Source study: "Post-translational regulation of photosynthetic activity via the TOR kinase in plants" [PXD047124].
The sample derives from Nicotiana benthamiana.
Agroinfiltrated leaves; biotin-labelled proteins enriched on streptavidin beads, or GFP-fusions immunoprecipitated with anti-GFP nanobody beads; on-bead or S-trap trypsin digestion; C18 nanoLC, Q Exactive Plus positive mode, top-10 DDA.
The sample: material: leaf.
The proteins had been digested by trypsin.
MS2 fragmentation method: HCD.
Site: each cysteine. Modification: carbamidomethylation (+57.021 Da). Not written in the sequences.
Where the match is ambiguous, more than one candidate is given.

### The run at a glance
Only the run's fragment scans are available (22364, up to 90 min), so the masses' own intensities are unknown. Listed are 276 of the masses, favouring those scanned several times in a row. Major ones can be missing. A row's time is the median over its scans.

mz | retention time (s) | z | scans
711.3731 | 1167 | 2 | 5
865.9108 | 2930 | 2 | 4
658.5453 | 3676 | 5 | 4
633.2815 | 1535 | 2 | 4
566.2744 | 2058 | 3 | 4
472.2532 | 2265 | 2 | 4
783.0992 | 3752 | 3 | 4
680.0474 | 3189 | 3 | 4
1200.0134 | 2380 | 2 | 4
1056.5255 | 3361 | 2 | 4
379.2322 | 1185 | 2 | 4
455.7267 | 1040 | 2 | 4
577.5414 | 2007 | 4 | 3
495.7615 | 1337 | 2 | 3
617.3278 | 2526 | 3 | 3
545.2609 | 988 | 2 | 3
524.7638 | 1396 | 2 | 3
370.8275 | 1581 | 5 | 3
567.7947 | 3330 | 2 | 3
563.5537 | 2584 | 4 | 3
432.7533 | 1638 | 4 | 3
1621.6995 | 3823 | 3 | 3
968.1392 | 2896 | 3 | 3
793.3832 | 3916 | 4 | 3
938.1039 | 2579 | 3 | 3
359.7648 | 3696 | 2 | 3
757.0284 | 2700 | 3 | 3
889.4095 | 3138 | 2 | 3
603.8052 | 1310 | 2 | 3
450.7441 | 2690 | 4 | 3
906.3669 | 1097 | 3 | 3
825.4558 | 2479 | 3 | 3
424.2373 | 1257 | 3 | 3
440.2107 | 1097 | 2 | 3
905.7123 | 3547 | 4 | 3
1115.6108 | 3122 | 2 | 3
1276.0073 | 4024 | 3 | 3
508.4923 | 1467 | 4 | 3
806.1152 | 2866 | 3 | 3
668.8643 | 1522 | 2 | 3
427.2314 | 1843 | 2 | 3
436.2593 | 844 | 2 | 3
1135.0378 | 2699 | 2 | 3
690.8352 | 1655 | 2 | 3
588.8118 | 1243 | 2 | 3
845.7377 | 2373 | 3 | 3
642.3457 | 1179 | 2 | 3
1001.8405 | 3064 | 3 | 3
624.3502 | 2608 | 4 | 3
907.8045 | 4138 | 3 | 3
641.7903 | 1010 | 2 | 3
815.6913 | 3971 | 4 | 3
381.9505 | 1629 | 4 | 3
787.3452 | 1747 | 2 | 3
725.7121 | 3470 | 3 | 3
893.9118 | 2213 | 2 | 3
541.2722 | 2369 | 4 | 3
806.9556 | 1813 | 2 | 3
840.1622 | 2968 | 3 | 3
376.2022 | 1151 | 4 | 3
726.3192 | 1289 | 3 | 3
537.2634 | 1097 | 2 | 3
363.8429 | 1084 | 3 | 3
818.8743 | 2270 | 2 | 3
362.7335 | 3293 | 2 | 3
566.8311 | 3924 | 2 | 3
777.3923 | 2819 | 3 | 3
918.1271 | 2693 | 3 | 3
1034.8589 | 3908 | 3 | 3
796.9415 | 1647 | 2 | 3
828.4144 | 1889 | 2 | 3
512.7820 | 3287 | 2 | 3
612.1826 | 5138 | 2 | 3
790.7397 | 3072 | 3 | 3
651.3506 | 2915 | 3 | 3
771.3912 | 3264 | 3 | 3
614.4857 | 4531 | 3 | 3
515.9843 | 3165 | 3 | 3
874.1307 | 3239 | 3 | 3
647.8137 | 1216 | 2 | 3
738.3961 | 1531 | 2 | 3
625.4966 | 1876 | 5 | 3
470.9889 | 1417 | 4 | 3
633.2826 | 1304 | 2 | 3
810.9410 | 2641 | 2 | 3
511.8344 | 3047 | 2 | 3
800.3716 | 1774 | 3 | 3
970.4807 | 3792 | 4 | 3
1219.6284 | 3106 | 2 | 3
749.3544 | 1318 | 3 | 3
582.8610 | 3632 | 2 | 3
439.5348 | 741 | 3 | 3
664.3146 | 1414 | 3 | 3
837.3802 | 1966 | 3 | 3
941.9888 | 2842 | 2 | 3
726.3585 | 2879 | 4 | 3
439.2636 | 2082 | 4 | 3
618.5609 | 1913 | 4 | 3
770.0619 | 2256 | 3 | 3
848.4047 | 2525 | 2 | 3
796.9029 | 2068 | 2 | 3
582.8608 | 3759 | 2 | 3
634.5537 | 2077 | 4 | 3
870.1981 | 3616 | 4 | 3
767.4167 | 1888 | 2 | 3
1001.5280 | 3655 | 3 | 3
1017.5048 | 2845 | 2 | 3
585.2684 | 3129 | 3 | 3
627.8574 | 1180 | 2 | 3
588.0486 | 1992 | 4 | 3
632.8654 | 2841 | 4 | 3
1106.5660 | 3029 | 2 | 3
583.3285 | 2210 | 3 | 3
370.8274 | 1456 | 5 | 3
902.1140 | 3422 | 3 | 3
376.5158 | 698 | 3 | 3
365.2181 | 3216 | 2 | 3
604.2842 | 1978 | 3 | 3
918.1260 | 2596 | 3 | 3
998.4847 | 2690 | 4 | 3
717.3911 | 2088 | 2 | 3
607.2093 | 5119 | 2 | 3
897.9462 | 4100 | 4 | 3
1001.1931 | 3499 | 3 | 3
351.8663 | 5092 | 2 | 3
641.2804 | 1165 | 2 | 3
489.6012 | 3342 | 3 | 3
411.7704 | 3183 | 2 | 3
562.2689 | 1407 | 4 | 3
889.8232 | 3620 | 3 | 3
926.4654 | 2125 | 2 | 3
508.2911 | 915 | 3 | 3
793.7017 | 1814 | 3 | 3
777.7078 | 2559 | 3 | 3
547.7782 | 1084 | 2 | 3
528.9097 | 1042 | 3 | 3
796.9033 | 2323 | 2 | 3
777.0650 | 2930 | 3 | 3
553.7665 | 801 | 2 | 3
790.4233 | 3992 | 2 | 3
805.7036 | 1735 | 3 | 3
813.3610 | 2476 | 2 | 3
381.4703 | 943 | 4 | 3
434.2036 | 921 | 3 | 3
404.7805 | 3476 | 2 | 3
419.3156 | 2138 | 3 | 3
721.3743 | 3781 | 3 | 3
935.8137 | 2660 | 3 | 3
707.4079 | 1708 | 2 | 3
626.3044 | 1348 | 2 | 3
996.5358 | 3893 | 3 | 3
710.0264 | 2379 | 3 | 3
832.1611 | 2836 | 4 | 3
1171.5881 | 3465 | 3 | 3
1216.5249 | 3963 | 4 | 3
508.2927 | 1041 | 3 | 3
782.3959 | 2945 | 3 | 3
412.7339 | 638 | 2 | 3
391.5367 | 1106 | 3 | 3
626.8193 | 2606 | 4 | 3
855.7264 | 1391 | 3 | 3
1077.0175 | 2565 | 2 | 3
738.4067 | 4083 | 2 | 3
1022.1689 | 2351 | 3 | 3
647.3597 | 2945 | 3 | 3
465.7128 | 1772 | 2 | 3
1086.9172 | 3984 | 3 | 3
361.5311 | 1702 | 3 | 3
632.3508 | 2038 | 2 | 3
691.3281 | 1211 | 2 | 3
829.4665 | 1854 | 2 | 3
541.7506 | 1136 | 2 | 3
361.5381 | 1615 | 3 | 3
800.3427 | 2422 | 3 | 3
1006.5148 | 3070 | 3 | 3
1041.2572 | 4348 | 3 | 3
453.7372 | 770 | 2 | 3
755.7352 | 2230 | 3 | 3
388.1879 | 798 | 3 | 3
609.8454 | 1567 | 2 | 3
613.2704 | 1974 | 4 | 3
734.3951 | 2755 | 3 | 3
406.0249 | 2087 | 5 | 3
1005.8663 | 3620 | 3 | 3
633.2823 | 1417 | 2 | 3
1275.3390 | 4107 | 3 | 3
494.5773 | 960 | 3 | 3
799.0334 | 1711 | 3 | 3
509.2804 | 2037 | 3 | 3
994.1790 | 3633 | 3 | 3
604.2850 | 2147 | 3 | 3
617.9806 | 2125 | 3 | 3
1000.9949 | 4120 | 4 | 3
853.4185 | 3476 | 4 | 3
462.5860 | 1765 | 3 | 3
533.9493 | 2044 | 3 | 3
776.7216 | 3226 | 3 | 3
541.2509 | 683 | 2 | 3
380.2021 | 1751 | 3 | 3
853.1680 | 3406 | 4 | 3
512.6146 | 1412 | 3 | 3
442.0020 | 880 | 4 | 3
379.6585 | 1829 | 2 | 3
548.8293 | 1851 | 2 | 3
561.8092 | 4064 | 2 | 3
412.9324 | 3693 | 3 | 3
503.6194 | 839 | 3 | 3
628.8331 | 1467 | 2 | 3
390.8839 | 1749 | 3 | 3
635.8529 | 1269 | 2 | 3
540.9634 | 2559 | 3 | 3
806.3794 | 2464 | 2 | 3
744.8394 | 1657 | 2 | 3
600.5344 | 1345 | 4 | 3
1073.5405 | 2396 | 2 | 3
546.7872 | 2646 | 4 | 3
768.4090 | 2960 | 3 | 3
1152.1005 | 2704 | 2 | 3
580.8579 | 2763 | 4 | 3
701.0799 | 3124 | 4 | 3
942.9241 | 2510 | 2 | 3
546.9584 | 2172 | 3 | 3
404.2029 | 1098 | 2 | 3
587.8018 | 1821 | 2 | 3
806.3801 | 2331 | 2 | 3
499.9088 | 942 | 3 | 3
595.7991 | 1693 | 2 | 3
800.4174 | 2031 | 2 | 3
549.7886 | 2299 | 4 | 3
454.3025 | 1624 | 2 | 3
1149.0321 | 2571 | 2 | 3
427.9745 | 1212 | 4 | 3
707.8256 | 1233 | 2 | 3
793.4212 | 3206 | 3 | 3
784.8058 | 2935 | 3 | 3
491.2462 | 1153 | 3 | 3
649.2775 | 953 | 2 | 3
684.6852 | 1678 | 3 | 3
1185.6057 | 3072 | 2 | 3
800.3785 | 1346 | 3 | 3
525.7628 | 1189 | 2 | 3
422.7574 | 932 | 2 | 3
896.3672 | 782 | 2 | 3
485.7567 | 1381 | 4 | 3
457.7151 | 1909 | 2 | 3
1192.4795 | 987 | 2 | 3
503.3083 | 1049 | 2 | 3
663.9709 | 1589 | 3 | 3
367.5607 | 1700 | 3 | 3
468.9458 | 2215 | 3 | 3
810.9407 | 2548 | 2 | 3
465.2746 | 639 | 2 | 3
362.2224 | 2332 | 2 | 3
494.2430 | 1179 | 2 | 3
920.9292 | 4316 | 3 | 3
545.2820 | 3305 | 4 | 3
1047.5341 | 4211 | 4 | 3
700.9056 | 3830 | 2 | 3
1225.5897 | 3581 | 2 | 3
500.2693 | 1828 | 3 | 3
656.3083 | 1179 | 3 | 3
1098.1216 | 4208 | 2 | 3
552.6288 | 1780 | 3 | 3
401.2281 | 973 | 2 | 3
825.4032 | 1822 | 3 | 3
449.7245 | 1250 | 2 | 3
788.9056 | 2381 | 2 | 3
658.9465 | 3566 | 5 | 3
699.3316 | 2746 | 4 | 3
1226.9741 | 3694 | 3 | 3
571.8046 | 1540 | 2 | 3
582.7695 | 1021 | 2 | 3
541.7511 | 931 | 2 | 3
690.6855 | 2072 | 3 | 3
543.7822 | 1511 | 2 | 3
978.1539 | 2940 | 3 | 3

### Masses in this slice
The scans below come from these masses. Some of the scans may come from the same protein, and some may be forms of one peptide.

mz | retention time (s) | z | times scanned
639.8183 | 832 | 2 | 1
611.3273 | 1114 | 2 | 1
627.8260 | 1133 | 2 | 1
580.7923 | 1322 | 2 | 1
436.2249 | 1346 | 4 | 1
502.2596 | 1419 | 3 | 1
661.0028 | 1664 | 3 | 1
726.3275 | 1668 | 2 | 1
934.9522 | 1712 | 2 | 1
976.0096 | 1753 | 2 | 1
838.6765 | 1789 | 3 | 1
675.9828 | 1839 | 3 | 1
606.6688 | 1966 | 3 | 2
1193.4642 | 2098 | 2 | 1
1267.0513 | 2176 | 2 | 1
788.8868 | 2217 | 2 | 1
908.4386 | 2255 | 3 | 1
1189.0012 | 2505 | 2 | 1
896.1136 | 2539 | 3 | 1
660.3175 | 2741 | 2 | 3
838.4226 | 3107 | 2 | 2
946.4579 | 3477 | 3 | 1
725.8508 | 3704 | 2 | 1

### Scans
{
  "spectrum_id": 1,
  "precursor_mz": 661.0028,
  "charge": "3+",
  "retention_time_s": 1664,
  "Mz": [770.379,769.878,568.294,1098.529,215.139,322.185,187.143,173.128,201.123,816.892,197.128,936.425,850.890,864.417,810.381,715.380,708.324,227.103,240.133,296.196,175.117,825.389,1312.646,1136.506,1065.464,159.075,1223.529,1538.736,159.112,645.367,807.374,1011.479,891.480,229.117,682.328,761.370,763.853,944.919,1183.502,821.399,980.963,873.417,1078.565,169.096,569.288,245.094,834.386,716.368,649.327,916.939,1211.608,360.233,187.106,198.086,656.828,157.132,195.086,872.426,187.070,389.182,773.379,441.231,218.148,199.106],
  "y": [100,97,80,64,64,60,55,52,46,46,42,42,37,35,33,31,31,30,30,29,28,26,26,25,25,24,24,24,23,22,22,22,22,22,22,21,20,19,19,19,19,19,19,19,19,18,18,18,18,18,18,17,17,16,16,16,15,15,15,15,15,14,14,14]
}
Peptide: ITVEPETLSFSQMNEKK (prob. 99%)
Protein: SBT4 (A0A7M1I5Z9, Nicotiana benthamiana)
Annotated peaks: 649.33: y5, 864.42: y7, 1011.48: y8, 1098.53: y9, 1211.61: y10, 1312.65: y11, 656.83: y11^2, 1538.74: y13, 769.88: y13^2, 834.39: y14^2, 215.14: b2, 770.38: b7, 761.37: y13-NH3^2, 825.39: y14-H2O^2, 197.13: b2-H2O, 296.20: b3-H2O, 187.14: a2, 441.23: internal PETL

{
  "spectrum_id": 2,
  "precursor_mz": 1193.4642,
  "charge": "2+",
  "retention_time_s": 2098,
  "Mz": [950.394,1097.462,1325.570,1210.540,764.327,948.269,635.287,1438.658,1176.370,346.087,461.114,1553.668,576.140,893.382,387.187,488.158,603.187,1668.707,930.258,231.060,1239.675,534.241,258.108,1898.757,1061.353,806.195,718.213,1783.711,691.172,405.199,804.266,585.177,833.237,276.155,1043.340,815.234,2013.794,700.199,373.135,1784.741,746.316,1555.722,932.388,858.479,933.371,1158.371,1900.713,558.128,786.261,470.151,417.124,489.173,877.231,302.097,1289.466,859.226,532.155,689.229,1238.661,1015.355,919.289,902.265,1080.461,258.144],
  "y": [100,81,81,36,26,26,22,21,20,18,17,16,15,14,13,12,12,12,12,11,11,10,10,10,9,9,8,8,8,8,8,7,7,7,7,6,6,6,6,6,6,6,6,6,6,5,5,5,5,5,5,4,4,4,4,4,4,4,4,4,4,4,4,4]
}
Peptide: AADDDDDDDIDLFGEETEEEK (prob. 99%)
Protein: Elongation factor 1-beta (LOC107759618, A0A1S3WZX1, Nicotiana tabacum)
Annotated peaks: 276.16: y2, 405.20: y3, 534.24: y4, 635.29: y5, 764.33: y6, 893.38: y7, 950.39: y8, 1097.46: y9, 1210.54: y10, 1325.57: y11, 1438.66: y12, 1553.67: y13, 1668.71: y14, 1898.76: y16, 2013.79: y17, 258.11: b3, 373.14: b4, 488.16: b5, 603.19: b6, 718.21: b7, 833.24: b8, 948.27: b9, 1061.35: b10, 1176.37: b11, 1289.47: b12, 258.14: y2-H2O, 387.19: y3-H2O, 746.32: y6-H2O, 932.39: y8-H2O, 933.37: y8-NH3, 470.15: b5-H2O, 585.18: b6-H2O, 700.20: b7-H2O, 815.23: b8-H2O, 930.26: b9-H2O, 1043.34: b10-H2O, 1158.37: b11-H2O, 231.06: internal DD, 302.10: internal ADD, 346.09: internal DDD, 417.12: internal ADDD, 461.11: internal DDDD

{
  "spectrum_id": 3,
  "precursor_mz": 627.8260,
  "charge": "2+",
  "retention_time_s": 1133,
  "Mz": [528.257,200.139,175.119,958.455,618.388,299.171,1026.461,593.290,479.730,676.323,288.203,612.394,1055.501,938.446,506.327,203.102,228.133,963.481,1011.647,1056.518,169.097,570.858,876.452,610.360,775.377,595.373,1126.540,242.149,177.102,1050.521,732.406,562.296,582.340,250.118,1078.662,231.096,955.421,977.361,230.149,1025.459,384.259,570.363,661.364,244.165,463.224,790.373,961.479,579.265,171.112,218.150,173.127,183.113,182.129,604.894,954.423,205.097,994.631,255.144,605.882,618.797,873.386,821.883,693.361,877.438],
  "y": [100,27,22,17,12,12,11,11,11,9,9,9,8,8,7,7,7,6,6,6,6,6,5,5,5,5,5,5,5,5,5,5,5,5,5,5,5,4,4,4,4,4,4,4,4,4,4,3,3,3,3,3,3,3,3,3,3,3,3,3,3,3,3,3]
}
Peptide: KAPPANPFCPR (prob. 99%)
Protein: 14 kDa proline-rich protein DC2.15-like (LOC104247008, A0A1U7YPS7, Nicotiana sylvestris)
Annotated peaks: 175.12: y1, 579.27: y4, 676.32: y5, 790.37: y6, 958.46: y8, 479.73: y8^2, 1055.50: y9, 528.26: y9^2, 1126.54: y10, 200.14: b2, 255.14: y2-NH3, 182.13: b2-H2O, 183.11: b2-NH3, 562.30: b6-NH3, 169.10: internal AP

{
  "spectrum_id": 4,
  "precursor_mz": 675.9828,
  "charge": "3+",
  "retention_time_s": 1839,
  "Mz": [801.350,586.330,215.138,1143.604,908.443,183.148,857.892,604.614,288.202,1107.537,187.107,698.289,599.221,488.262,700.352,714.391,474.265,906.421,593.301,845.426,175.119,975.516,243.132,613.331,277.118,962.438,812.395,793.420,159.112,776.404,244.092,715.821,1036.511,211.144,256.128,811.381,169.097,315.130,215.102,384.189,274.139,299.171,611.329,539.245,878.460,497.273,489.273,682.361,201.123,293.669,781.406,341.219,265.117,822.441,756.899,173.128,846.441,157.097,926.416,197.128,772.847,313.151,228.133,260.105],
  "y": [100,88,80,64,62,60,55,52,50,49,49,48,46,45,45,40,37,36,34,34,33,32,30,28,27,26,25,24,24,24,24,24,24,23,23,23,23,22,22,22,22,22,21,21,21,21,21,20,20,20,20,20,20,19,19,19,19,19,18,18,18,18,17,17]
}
Peptide: VDPLGNFCDDATKFNNAK (prob. 90%)
Protein: Cysteine-rich repeat secretory protein 55-like (LOC107827691, A0A1S4DAB9, Nicotiana tabacum)
Annotated peaks: 593.30: y5, 822.44: y7, 715.82: y12^2, 772.85: y13^2, 801.35: y14^2, 857.89: y15^2, 906.42: y16^2, 604.61: y16^3, 215.10: b2, 201.12: y2-NH3, 187.11: a2

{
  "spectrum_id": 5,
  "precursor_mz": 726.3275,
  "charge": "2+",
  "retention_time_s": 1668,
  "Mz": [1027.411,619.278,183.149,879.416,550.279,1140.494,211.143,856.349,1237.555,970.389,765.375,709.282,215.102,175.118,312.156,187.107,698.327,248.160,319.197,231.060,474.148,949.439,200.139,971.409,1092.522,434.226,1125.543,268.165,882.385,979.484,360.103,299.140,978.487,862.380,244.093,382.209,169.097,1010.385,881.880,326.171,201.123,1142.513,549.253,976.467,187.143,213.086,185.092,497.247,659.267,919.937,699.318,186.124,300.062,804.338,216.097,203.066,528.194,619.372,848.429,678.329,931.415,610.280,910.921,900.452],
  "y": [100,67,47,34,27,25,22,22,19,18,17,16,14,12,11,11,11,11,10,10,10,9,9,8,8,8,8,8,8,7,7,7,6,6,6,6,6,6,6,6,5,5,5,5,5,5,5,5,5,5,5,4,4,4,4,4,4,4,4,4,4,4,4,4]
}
Relative to scan 4, the neutral mass is about 574.29 Da lighter. The peaks in common include scan 4's b2. Shifted by that mass, divided by the ion's charge: scan 4's y7 to 248.16 (y2 here), y16^2 to 619.28 (y11^2 here).
Peptide: VDPLGNFCDDATK (prob. 99%)
Protein: Cysteine-rich repeat secretory protein 55-like (LOC107827691, A0A1S4DAB9, Nicotiana tabacum)
Annotated peaks: 248.16: y2, 319.20: y3, 434.23: y4, 549.25: y5, 709.28: y6, 856.35: y7, 970.39: y8, 1027.41: y9, 1140.49: y10, 1237.56: y11, 619.28: y11^2, 215.10: b2, 312.16: b3, 1010.39: y9-NH3, 610.28: y11-H2O^2, 187.11: a2, 183.15: internal PL-CO, 185.09: internal DP-CO, 203.07: internal DD-CO, 211.14: internal PL, 213.09: internal DP, 231.06: internal DD, 268.17: internal PLG, 326.17: internal DPL, 382.21: internal PLGN

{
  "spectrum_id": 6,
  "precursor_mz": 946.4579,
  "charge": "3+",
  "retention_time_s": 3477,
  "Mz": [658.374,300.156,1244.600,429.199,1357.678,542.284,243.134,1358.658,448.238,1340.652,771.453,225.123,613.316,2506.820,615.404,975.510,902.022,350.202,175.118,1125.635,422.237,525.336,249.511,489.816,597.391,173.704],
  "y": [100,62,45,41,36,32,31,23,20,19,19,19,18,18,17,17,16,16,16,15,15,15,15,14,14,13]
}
Peptide: [Acetyl]-SLGEVACTYACLILNDEDIPITAEK (prob. 90%)
Protein: a variant or close relative of 60S acidic ribosomal protein P1-like (LOC104223331, A0A1U7WFP4, Nicotiana sylvestris)
Annotated peaks: 448.24: y4, 658.37: y6, 771.45: y7, 1244.60: y11, 1357.68: y12, 243.13: b2, 300.16: b3, 429.20: b4, 1340.65: y12-NH3, 225.12: b2-H2O

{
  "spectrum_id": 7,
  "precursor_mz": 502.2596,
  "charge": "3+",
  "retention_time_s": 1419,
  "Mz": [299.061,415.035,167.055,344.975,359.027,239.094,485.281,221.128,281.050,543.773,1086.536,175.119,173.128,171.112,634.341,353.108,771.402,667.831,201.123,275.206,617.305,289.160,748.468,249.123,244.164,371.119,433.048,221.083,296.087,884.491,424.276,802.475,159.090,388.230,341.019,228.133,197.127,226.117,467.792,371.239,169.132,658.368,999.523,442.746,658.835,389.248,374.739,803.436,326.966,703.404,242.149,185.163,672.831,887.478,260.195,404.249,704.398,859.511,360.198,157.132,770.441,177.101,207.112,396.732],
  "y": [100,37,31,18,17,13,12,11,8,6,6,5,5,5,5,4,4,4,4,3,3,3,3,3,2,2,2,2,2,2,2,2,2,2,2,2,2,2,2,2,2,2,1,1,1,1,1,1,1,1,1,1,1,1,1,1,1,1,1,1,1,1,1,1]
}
Peptide: AVTFSDLHTESGLK (prob. 90%)
Protein: Elongation factor 1-beta (LOC107759618, A0A1S3WZX1, Nicotiana tabacum)
Annotated peaks: 260.20: y2, 404.25: y4, 634.34: y6, 771.40: y7, 884.49: y8, 442.75: y8^2, 999.52: y9, 1086.54: y10, 543.77: y10^2, 617.31: y11^2, 667.83: y12^2, 171.11: b2, 658.84: y12-H2O^2, 244.16: a3

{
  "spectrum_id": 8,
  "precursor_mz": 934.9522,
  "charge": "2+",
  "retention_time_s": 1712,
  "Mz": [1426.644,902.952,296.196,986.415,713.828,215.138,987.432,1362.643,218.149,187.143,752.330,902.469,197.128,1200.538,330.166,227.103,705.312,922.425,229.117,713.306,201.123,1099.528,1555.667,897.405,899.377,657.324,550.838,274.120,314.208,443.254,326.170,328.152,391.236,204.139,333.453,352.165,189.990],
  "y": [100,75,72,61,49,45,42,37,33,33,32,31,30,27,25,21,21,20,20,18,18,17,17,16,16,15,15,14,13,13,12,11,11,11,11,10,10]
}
Relative to scan 1, this peptide measures about 112.10 Da lighter. Recurring here: scan 1's b2. Shifted by that mass: scan 1's y7 to 752.33 (y6 here), y8 to 899.38 (y7 here), y9 to 986.42 (y8 here), y10 to 1099.53 (y9 here), y11 to 1200.54 (y10 here).
Peptide: ITVEPETLSFSQM[Oxidation]NEK (prob. 99%)
Protein: SBT4 (A0A7M1I5Z9, Nicotiana benthamiana)
Annotated peaks: 752.33: y6, 899.38: y7, 986.42: y8, 1099.53: y9, 1200.54: y10, 1426.64: y12, 713.83: y12^2, 1555.67: y13, 215.14: b2, 314.21: b3, 443.25: b4, 922.43: y8-CH4SO, 1362.64: y12-CH4SO, 705.31: y12-NH3^2, 197.13: b2-H2O, 296.20: b3-H2O, 187.14: a2, 902.95: p-CH4SO^2, 201.12: internal TV, 227.10: internal EP, 229.12: internal VE, 326.17: internal VEP, 330.17: internal TVE

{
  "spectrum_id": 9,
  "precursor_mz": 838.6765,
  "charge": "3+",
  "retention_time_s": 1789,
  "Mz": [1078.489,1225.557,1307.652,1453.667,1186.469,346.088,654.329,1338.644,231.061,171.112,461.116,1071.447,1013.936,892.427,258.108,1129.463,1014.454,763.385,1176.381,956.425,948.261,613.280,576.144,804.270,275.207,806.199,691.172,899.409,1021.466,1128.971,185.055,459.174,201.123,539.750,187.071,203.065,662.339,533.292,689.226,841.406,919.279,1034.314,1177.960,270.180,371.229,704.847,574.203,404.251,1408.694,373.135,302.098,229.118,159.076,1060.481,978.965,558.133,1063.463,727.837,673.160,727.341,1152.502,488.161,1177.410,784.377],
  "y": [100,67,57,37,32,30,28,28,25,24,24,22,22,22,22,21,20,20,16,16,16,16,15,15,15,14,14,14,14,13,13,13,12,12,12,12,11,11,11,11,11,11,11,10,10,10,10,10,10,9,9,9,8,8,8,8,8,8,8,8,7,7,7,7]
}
Compared with scan 2, this peptide measures about 128.09 Da heavier. Recurring here: that scan's b3, b4, b5, b9 and b11. Shifted by that mass: that scan's y2 to 404.25 (y3 here), y3 to 533.29 (y4 here), y4 to 662.34 (y5 here), y5 to 763.39 (y6 here), y6 to 892.43 (y7 here).
Peptide: AADDDDDDDIDLFGEETEEEKK (prob. 99%)
Protein: Elongation factor 1-beta (LOC107759618, A0A1S3WZX1, Nicotiana tabacum)
Annotated peaks: 275.21: y2, 404.25: y3, 533.29: y4, 662.34: y5, 763.39: y6, 892.43: y7, 1021.47: y8, 1078.49: y9, 539.75: y9^2, 1225.56: y10, 613.28: y10^2, 1338.64: y11, 1453.67: y12, 727.34: y12^2, 841.41: y14^2, 956.43: y16^2, 1013.94: y17^2, 1071.45: y18^2, 1128.97: y19^2, 1186.47: y20^2, 258.11: b3, 373.14: b4, 488.16: b5, 948.26: b9, 1176.38: b11, 1060.48: y9-H2O, 1177.96: y20-NH3^2, 159.08: internal AD-CO, 187.07: internal AD, 201.12: internal DI-CO, 203.07: internal DD-CO, 229.12: internal DI, 231.06: internal DD, 302.10: internal ADD, 346.09: internal DDD, 459.17: internal DDDI, 461.12: internal DDDD, 727.84: y12^2+i, 1129.46: y19^2+i

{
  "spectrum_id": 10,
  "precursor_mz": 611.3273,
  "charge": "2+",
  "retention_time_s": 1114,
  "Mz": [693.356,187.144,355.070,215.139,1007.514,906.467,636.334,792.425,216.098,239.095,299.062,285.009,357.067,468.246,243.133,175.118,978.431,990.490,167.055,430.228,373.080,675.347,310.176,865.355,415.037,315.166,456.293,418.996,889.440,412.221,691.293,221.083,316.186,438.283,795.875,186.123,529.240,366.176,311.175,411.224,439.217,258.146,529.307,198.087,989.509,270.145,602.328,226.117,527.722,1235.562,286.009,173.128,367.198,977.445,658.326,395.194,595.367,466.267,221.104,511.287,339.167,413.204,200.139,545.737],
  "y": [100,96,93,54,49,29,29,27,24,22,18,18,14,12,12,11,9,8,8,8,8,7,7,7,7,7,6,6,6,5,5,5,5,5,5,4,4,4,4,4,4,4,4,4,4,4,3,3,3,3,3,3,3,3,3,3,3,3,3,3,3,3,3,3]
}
Peptide: TLTNVGPAGTYK (prob. 99%)
Protein: SBT4 (A0A7M1I5Z9, Nicotiana benthamiana)
Annotated peaks: 310.18: y2, 411.22: y3, 468.25: y4, 636.33: y6, 693.36: y7, 792.43: y8, 906.47: y9, 1007.51: y10, 215.14: b2, 316.19: b3, 430.23: b4, 675.35: y7-H2O, 889.44: y9-NH3, 989.51: y10-H2O, 990.49: y10-NH3, 412.22: b4-H2O, 413.20: b4-NH3, 511.29: b5-H2O, 187.14: a2, 602.33: p-H2O^2, 198.09: internal TN-H2O, 216.10: internal TN, 226.12: internal GPA, 315.17: internal TNV

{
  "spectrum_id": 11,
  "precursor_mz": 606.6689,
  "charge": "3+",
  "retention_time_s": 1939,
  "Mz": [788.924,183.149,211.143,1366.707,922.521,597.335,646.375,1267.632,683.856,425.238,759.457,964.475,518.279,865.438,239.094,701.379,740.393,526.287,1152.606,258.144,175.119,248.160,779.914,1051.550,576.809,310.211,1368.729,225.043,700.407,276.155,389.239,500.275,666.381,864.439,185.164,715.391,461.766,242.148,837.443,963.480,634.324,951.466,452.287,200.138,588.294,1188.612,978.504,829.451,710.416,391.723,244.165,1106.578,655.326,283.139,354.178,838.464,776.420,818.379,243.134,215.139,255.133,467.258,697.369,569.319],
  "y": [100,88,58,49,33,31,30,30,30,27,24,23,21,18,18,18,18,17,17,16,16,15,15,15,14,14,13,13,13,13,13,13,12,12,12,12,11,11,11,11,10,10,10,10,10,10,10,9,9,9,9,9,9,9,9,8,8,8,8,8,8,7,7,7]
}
Peptide: [Acetyl]-AKPIVDTEYLKEIEK (prob. 98%)
Protein: L-ascorbate peroxidase 3 (LOC107819788, A0A1S4CKJ4, Nicotiana tabacum)
Annotated peaks: 276.16: y2, 389.24: y3, 518.28: y4, 646.38: y5, 759.46: y6, 922.52: y7, 461.77: y7^2, 1051.55: y8, 526.29: y8^2, 1152.61: y9, 576.81: y9^2, 1267.63: y10, 634.32: y10^2, 1366.71: y11, 683.86: y11^2, 740.39: y12^2, 788.92: y13^2, 242.15: b2, 452.29: b4, 666.38: b6, 258.14: y2-H2O, 500.28: y4-H2O, 779.91: y13-H2O^2, 183.15: internal PI-CO, 211.14: internal PI, 215.14: internal EI-CO, 243.13: internal EI, 310.21: internal PIV, 425.24: internal PIVD, 655.33: internal PIVDTE

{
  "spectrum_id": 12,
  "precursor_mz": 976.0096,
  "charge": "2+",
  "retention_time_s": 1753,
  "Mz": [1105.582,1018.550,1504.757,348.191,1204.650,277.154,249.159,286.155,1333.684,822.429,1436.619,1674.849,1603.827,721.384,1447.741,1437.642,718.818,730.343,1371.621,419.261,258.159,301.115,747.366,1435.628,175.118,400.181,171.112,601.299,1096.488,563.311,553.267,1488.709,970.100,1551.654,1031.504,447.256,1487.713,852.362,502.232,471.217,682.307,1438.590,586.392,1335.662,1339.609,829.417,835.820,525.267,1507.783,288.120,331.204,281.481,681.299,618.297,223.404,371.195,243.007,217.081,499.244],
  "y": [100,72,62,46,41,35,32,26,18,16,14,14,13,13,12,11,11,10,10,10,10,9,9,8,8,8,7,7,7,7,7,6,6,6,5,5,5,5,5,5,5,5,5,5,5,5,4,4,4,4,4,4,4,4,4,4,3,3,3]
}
Peptide: YIAVGNEVSPVTGTSSLTR (prob. 99%)
Protein: LOW QUALITY PROTEIN: lichenase-like (LOC107809780, A0AC58TQA3, Nicotiana tabacum)
Annotated peaks: 175.12: y1, 563.31: y5, 721.38: y7, 822.43: y8, 1018.55: y10, 1105.58: y11, 1204.65: y12, 1333.68: y13, 1447.74: y14, 1504.76: y15, 1603.83: y16, 1674.85: y17, 277.15: b2, 348.19: b3, 447.26: b4, 747.37: b7, 601.30: b6-NH3, 730.34: b7-NH3, 249.16: a2, 419.26: a4, 171.11: internal AV, 301.12: internal GNE, 400.18: internal VGNE

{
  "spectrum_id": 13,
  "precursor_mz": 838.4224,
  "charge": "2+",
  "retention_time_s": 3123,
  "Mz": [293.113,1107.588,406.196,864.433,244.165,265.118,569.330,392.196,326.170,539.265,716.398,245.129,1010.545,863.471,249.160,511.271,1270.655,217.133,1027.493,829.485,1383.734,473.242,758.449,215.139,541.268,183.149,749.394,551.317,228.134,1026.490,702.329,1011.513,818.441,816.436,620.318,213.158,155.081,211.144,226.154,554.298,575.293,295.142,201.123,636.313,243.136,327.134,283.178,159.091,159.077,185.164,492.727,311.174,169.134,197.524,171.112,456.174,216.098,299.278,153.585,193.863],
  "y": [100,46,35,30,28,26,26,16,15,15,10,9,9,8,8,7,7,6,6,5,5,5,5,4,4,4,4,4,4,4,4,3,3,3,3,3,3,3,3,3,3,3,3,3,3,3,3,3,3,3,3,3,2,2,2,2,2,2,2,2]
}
Peptide: YELYPFFFPLDPK (prob. 99%)
Protein: Cysteine-rich repeat secretory protein 55-like (LOC107827691, A0A1S4DAB9, Nicotiana tabacum)
Annotated peaks: 244.17: y2, 569.33: y5, 716.40: y6, 863.47: y7, 1010.55: y8, 1107.59: y9, 554.30: y9^2, 1270.66: y10, 1383.73: y11, 293.11: b2, 406.20: b3, 226.15: y2-H2O, 551.32: y5-H2O, 265.12: a2, 183.15: internal PL-CO, 211.14: internal PL, 215.14: internal EL-CO, 217.13: internal PF-CO, 243.14: internal EL, 245.13: internal PF, 295.14: internal FF, 326.17: internal PLD, 392.20: internal PFF, 473.24: internal FPLD, 539.27: internal PFFF

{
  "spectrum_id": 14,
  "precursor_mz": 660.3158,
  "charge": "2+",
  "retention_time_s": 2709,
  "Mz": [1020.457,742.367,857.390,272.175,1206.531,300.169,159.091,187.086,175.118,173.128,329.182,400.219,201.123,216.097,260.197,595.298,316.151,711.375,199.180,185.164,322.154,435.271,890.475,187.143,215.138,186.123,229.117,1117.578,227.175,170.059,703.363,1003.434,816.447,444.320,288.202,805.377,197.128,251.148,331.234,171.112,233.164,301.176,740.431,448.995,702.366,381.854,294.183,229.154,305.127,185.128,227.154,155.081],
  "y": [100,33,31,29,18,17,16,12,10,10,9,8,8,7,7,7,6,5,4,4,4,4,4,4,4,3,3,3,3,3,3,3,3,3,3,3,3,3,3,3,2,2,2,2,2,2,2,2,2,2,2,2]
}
Peptide: IWYDFCFLR (prob. 99%)
Protein: Cysteine-rich repeat secretory protein 55-like (LOC107827691, A0A1S4DAB9, Nicotiana tabacum)
Annotated peaks: 175.12: y1, 288.20: y2, 435.27: y3, 595.30: y4, 742.37: y5, 857.39: y6, 1020.46: y7, 1206.53: y8, 300.17: b2, 1003.43: y7-NH3, 272.18: a2, 159.09: Imm-W

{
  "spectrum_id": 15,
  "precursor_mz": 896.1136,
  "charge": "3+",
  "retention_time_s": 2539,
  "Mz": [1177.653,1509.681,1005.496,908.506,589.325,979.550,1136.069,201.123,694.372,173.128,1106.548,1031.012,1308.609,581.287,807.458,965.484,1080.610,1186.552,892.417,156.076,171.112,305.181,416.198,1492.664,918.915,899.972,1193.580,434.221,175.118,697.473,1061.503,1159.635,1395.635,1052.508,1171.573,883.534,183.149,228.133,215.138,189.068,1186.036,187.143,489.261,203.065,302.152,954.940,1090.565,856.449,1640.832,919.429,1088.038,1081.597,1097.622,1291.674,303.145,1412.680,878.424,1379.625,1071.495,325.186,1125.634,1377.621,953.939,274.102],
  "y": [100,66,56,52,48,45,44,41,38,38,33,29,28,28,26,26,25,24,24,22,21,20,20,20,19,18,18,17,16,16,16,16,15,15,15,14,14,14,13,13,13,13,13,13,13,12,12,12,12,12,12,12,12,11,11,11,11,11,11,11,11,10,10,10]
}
Peptide: TGDAIRDYLTSDSNPTATILFEGTK (prob. 99%)
Protein: SBT4 (A0A7M1I5Z9, Nicotiana benthamiana)
Annotated peaks: 305.18: y3, 434.22: y4, 581.29: y5, 694.37: y6, 807.46: y7, 908.51: y8, 979.55: y9, 1080.61: y10, 1177.65: y11, 589.33: y11^2, 1291.67: y12, 274.10: b3, 892.42: b8, 1005.50: b9, 1106.55: b10, 1193.58: b11, 1308.61: b12, 1395.64: b13, 1509.68: b14, 1159.64: y11-H2O, 1377.62: b13-H2O, 1492.66: b14-NH3, 187.14: internal LT-CO, 203.07: internal SD, 215.14: internal LT

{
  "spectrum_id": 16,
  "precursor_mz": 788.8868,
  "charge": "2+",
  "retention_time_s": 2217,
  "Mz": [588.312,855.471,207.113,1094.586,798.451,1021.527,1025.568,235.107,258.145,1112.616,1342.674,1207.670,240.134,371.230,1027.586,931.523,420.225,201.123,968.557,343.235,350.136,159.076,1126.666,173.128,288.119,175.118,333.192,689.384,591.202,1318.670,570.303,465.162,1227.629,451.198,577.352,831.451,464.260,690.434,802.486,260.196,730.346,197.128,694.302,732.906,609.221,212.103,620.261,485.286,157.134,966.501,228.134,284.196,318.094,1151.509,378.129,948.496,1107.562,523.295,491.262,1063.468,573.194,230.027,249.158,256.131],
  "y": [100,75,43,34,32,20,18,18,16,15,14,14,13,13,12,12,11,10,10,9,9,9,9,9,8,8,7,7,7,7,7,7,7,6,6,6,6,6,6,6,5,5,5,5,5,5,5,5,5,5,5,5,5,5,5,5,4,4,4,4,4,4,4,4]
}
Peptide: SFDDSGLGPIPASWK (prob. 99%)
Protein: SBT4 (A0A7M1I5Z9, Nicotiana benthamiana)
Annotated peaks: 333.19: y2, 420.23: y3, 491.26: y4, 588.31: y5, 798.45: y7, 855.47: y8, 968.56: y9, 1025.57: y10, 1112.62: y11, 1227.63: y12, 1342.67: y13, 235.11: b2, 350.14: b3, 465.16: b4, 609.22: b6, 570.30: y5-H2O, 1094.59: y11-H2O, 591.20: b6-H2O, 207.11: a2, 159.08: internal AS, 228.13: internal GLG, 240.13: internal SGL-H2O, 256.13: internal PAS, 258.15: internal SGL, 318.09: internal DDS, 378.13: internal FDD

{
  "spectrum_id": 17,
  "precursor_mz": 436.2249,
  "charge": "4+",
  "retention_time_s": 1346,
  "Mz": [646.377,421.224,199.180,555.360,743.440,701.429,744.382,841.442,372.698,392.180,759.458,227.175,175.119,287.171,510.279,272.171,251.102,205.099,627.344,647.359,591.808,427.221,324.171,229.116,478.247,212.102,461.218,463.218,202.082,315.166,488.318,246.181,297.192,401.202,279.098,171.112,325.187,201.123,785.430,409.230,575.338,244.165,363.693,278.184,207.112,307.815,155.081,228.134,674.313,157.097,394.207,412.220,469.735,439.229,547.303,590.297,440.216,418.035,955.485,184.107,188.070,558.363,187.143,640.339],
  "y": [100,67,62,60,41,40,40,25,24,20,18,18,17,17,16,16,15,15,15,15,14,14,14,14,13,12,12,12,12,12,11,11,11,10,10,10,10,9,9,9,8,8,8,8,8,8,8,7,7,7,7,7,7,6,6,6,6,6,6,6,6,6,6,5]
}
Peptide: IDYAPGGINPPHTHPR (prob. 99%)
Protein: Germin-like protein (LOC104240942, A0A1U7XWZ0, Nicotiana sylvestris)
Annotated peaks: 175.12: y1, 272.17: y2, 409.23: y3, 510.28: y4, 324.17: y5^2, 744.38: y6, 372.70: y6^2, 841.44: y7, 421.22: y7^2, 955.49: y8, 478.25: y8^2, 591.81: y11^2, 640.34: y12^2, 427.22: y12^3, 229.12: b2, 392.18: b3, 463.22: b4, 674.31: b7, 315.17: y5-H2O^2, 363.69: y6-H2O^2, 412.22: y7-H2O^2, 469.74: y8-NH3^2, 201.12: a2, 212.10: internal PGG, 228.13: internal GGI, 325.19: internal INP, 439.23: internal PGGIN

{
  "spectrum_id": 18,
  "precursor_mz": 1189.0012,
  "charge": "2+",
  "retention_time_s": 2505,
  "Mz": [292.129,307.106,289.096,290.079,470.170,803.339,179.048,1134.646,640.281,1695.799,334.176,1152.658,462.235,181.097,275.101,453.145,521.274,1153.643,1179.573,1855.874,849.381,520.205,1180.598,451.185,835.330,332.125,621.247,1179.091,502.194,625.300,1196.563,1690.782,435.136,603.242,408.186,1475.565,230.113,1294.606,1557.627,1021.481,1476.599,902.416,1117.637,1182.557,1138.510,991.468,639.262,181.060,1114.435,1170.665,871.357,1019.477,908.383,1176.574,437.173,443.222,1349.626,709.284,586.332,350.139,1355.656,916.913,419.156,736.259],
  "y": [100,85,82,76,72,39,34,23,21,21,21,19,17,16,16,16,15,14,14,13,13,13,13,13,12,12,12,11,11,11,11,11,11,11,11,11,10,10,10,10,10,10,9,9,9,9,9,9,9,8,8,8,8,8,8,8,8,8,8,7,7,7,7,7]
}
Peptide: DSFSTTSYGDATNQVYGLYQC (prob. 90%)
Protein: Cysteine-rich repeat secretory protein 55-like (LOC107827691, A0A1S4DAB9, Nicotiana tabacum)
Annotated peaks: 179.05: y1, 307.11: y2, 470.17: y3, 640.28: y5, 803.34: y6, 902.42: y7, 350.14: b3, 437.17: b4, 639.26: b6, 1475.57: b14, 289.10: y2-H2O, 290.08: y2-NH3, 453.15: y3-NH3, 332.13: b3-H2O, 419.16: b4-H2O, 520.21: b5-H2O, 621.25: b6-H2O, 871.36: b8-H2O, 1114.44: b11-H2O, 1557.63: b15-NH3, 292.13: internal YQ, 334.18: internal YGL, 443.22: internal TNQV, 462.24: internal GLYQ

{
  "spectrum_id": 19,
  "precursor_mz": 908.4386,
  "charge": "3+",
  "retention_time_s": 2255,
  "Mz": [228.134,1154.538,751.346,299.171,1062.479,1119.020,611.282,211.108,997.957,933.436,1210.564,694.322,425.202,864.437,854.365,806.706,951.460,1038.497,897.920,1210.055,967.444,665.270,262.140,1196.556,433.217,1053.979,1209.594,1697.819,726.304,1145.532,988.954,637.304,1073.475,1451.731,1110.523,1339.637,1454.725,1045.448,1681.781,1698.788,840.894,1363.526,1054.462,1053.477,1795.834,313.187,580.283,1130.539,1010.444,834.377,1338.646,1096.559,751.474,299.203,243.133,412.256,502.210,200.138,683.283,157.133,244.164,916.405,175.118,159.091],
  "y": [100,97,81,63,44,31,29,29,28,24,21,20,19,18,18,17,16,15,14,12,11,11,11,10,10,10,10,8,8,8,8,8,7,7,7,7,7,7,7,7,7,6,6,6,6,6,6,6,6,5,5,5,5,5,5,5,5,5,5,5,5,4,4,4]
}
Peptide: unidentified

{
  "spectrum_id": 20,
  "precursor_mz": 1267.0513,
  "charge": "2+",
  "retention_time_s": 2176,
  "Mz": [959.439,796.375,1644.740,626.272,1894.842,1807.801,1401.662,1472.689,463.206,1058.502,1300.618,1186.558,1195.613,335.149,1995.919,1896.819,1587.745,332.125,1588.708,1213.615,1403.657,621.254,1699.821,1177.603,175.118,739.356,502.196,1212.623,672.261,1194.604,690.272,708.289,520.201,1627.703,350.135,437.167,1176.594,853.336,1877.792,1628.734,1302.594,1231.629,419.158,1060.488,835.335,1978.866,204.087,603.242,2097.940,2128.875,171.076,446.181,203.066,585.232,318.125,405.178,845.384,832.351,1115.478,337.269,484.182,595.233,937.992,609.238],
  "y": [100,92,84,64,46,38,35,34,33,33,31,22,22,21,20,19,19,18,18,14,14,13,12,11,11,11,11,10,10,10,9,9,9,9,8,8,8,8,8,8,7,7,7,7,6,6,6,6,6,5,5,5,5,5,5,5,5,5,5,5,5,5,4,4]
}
Relative to scan 18, the neutral mass is about 156.10 Da heavier. Shared peaks include that scan's b3 and b4. Shifted by that mass: scan 18's y1 to 335.15 (y2 here), y2 to 463.21 (y3 here), y3 to 626.27 (y4 here), y5 to 796.38 (y6 here), y6 to 959.44 (y7 here).
Peptide: DSFSTTSYGDATNQVYGLYQCR (prob. 99%)
Protein: Cysteine-rich repeat secretory protein 55-like (LOC107827691, A0A1S4DAB9, Nicotiana tabacum)
Annotated peaks: 175.12: y1, 335.15: y2, 463.21: y3, 626.27: y4, 739.36: y5, 796.38: y6, 959.44: y7, 1058.50: y8, 1186.56: y9, 1300.62: y10, 1401.66: y11, 1472.69: y12, 1644.74: y14, 1807.80: y15, 1894.84: y16, 203.07: b2, 350.14: b3, 437.17: b4, 318.13: y2-NH3, 446.18: y3-NH3, 609.24: y4-NH3, 1627.70: y14-NH3, 1877.79: y16-NH3, 1978.87: y17-NH3, 332.13: b3-H2O, 419.16: b4-H2O, 520.20: b5-H2O, 621.25: b6-H2O, 708.29: b7-H2O

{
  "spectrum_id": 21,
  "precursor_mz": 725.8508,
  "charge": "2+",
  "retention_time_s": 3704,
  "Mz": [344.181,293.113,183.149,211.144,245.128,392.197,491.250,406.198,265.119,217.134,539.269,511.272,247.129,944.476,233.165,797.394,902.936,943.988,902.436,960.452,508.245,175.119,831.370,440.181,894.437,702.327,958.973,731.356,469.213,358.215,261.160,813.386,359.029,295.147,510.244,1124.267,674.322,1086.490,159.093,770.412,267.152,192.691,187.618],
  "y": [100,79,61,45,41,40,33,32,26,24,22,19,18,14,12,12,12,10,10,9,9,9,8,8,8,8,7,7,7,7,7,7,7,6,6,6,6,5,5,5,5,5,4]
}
Against scan 13, the neutral mass is about 225.14 Da lighter. The peaks in common include that scan's b2 and b3. Shifted by that mass: scan 13's y5 to 344.18 (y3 here), y6 to 491.25 (y4 here).
Peptide: YELYPFFFPLD (prob. 99%)
Protein: Cysteine-rich repeat secretory protein 55-like (LOC107827691, A0A1S4DAB9, Nicotiana tabacum)
Annotated peaks: 247.13: y2, 344.18: y3, 491.25: y4, 293.11: b2, 406.20: b3, 813.39: b6, 960.45: b7, 265.12: a2, 358.22: internal FPL, 392.20: internal PFF, 539.27: internal PFFF

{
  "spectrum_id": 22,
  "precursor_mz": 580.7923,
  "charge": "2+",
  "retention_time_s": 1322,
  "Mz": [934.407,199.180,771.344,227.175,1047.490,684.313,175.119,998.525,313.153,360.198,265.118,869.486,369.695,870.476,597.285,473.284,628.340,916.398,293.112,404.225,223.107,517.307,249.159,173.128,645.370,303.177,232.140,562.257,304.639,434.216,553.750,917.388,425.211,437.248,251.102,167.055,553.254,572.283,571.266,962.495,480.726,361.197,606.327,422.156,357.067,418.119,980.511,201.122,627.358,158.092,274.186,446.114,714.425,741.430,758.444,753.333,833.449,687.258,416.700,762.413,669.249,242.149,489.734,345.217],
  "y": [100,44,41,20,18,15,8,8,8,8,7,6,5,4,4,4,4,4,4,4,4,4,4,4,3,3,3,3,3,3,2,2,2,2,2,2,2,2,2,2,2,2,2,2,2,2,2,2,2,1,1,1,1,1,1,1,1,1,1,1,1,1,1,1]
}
Peptide: ILYSSCYVR (prob. 99%)
Protein: Cysteine-rich repeat secretory protein 55-like (LOC107827691, A0A1S4DAB9, Nicotiana tabacum)
Annotated peaks: 175.12: y1, 274.19: y2, 437.25: y3, 597.29: y4, 684.31: y5, 771.34: y6, 934.41: y7, 1047.49: y8, 227.18: b2, 158.09: y1-NH3, 753.33: y6-H2O, 916.40: y7-H2O, 917.39: y7-NH3, 199.18: a2, 572.28: p-NH3^2, 223.11: internal YS-CO, 251.10: internal YS

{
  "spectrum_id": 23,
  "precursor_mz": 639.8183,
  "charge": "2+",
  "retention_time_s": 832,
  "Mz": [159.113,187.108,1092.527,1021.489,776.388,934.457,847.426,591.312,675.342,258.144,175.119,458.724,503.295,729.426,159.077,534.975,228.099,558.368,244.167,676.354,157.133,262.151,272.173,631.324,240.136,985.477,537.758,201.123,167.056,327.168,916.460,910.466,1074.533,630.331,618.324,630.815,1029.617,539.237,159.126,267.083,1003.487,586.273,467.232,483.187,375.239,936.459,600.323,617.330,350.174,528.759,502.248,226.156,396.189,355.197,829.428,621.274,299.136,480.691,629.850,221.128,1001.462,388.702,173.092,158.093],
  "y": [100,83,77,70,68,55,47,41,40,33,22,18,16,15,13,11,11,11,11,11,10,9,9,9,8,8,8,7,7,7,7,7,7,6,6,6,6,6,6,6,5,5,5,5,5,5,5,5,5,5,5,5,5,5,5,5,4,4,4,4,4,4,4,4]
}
Peptide: SVASSATGDQISR (prob. 99%)
Protein: Non-specific lipid-transfer protein (LOC104221507, A0A1U7VWW4, Nicotiana sylvestris)
Annotated peaks: 175.12: y1, 262.15: y2, 375.24: y3, 503.30: y4, 618.32: y5, 675.34: y6, 776.39: y7, 388.70: y7^2, 847.43: y8, 934.46: y9, 1021.49: y10, 1092.53: y11, 187.11: b2, 258.14: b3, 158.09: y1-NH3, 458.72: y9-H2O^2, 1003.49: y10-H2O, 502.25: y10-H2O^2, 537.76: y11-H2O^2, 240.14: b3-H2O, 327.17: b4-H2O, 159.11: a2, 630.82: p-H2O^2, 159.08: internal AS, 173.09: internal AT, 201.12: internal IS

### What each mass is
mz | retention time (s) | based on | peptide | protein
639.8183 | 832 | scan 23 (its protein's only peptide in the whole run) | SVASSATGDQISR | Non-specific lipid-transfer protein (A0A1U7VWW4) (rests on one peptide)
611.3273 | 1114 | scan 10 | TLTNVGPAGTYK | SBT4 (A0A7M1I5Z9)
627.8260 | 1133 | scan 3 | KAPPANPFCPR | 14 kDa proline-rich protein DC2.15-like (A0A1U7YPS7)
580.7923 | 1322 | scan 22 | ILYSSCYVR | Cysteine-rich repeat secretory protein 55-like (A0A1S4DAB9)
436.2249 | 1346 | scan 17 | IDYAPGGINPPHTHPR | Germin-like protein (A0A1U7XWZ0)
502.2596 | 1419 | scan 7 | AVTFSDLHTESGLK | Elongation factor 1-beta (A0A1S3WZX1)
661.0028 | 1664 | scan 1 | ITVEPETLSFSQMNEKK | SBT4 (A0A7M1I5Z9)
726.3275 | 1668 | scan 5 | VDPLGNFCDDATK | Cysteine-rich repeat secretory protein 55-like (A0A1S4DAB9)
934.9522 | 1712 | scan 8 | ITVEPETLSFSQM[Oxidation]NEK | SBT4 (A0A7M1I5Z9)
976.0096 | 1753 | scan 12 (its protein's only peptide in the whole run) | YIAVGNEVSPVTGTSSLTR | LOW QUALITY PROTEIN: lichenase-like (A0AC58TQA3) (rests on one peptide)
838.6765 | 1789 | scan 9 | AADDDDDDDIDLFGEETEEEKK | Elongation factor 1-beta (A0A1S3WZX1)
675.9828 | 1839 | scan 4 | VDPLGNFCDDATKFNNAK | Cysteine-rich repeat secretory protein 55-like (A0A1S4DAB9)
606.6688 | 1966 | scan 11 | [Acetyl]-AKPIVDTEYLKEIEK | L-ascorbate peroxidase 3 (A0A1S4CKJ4)
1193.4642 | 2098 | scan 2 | AADDDDDDDIDLFGEETEEEK | Elongation factor 1-beta (A0A1S3WZX1)
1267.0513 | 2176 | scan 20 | DSFSTTSYGDATNQVYGLYQCR | Cysteine-rich repeat secretory protein 55-like (A0A1S4DAB9)
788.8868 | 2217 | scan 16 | SFDDSGLGPIPASWK | SBT4 (A0A7M1I5Z9)
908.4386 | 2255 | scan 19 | unlabelled | -
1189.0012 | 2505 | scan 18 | DSFSTTSYGDATNQVYGLYQC | Cysteine-rich repeat secretory protein 55-like (A0A1S4DAB9)
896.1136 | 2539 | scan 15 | TGDAIRDYLTSDSNPTATILFEGTK | SBT4 (A0A7M1I5Z9)
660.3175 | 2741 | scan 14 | IWYDFCFLR | Cysteine-rich repeat secretory protein 55-like (A0A1S4DAB9)
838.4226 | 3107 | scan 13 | YELYPFFFPLDPK | Cysteine-rich repeat secretory protein 55-like (A0A1S4DAB9)
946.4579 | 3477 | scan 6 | [Acetyl]-SLGEVACTYACLILNDEDIPITAEK | a variant or close relative of 60S acidic ribosomal protein P1-like (A0A1U7WFP4)
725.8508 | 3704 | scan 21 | YELYPFFFPLD | Cysteine-rich repeat secretory protein 55-like (A0A1S4DAB9)

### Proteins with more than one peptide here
- Scans 1, 8, 10, 15 and 16: 5 peptides of SBT4 (A0A7M1I5Z9, Nicotiana benthamiana). These scans cover residues 145-159, 450-474, 685-696 and 709-725 of its 765 residues.
- Scans 2, 7 and 9: 3 peptides of Elongation factor 1-beta (LOC107759618, A0A1S3WZX1, Nicotiana tabacum). These scans cover residues 2-15 and 97-118 of its 226 residues.
- Scans 4, 5, 13, 14, 18, 20, 21 and 22: 8 peptides of Cysteine-rich repeat secretory protein 55-like (LOC107827691, A0A1S4DAB9, Nicotiana tabacum). These scans cover residues 22-39, 58-79, 110-118 and 222-243 of its 261 residues.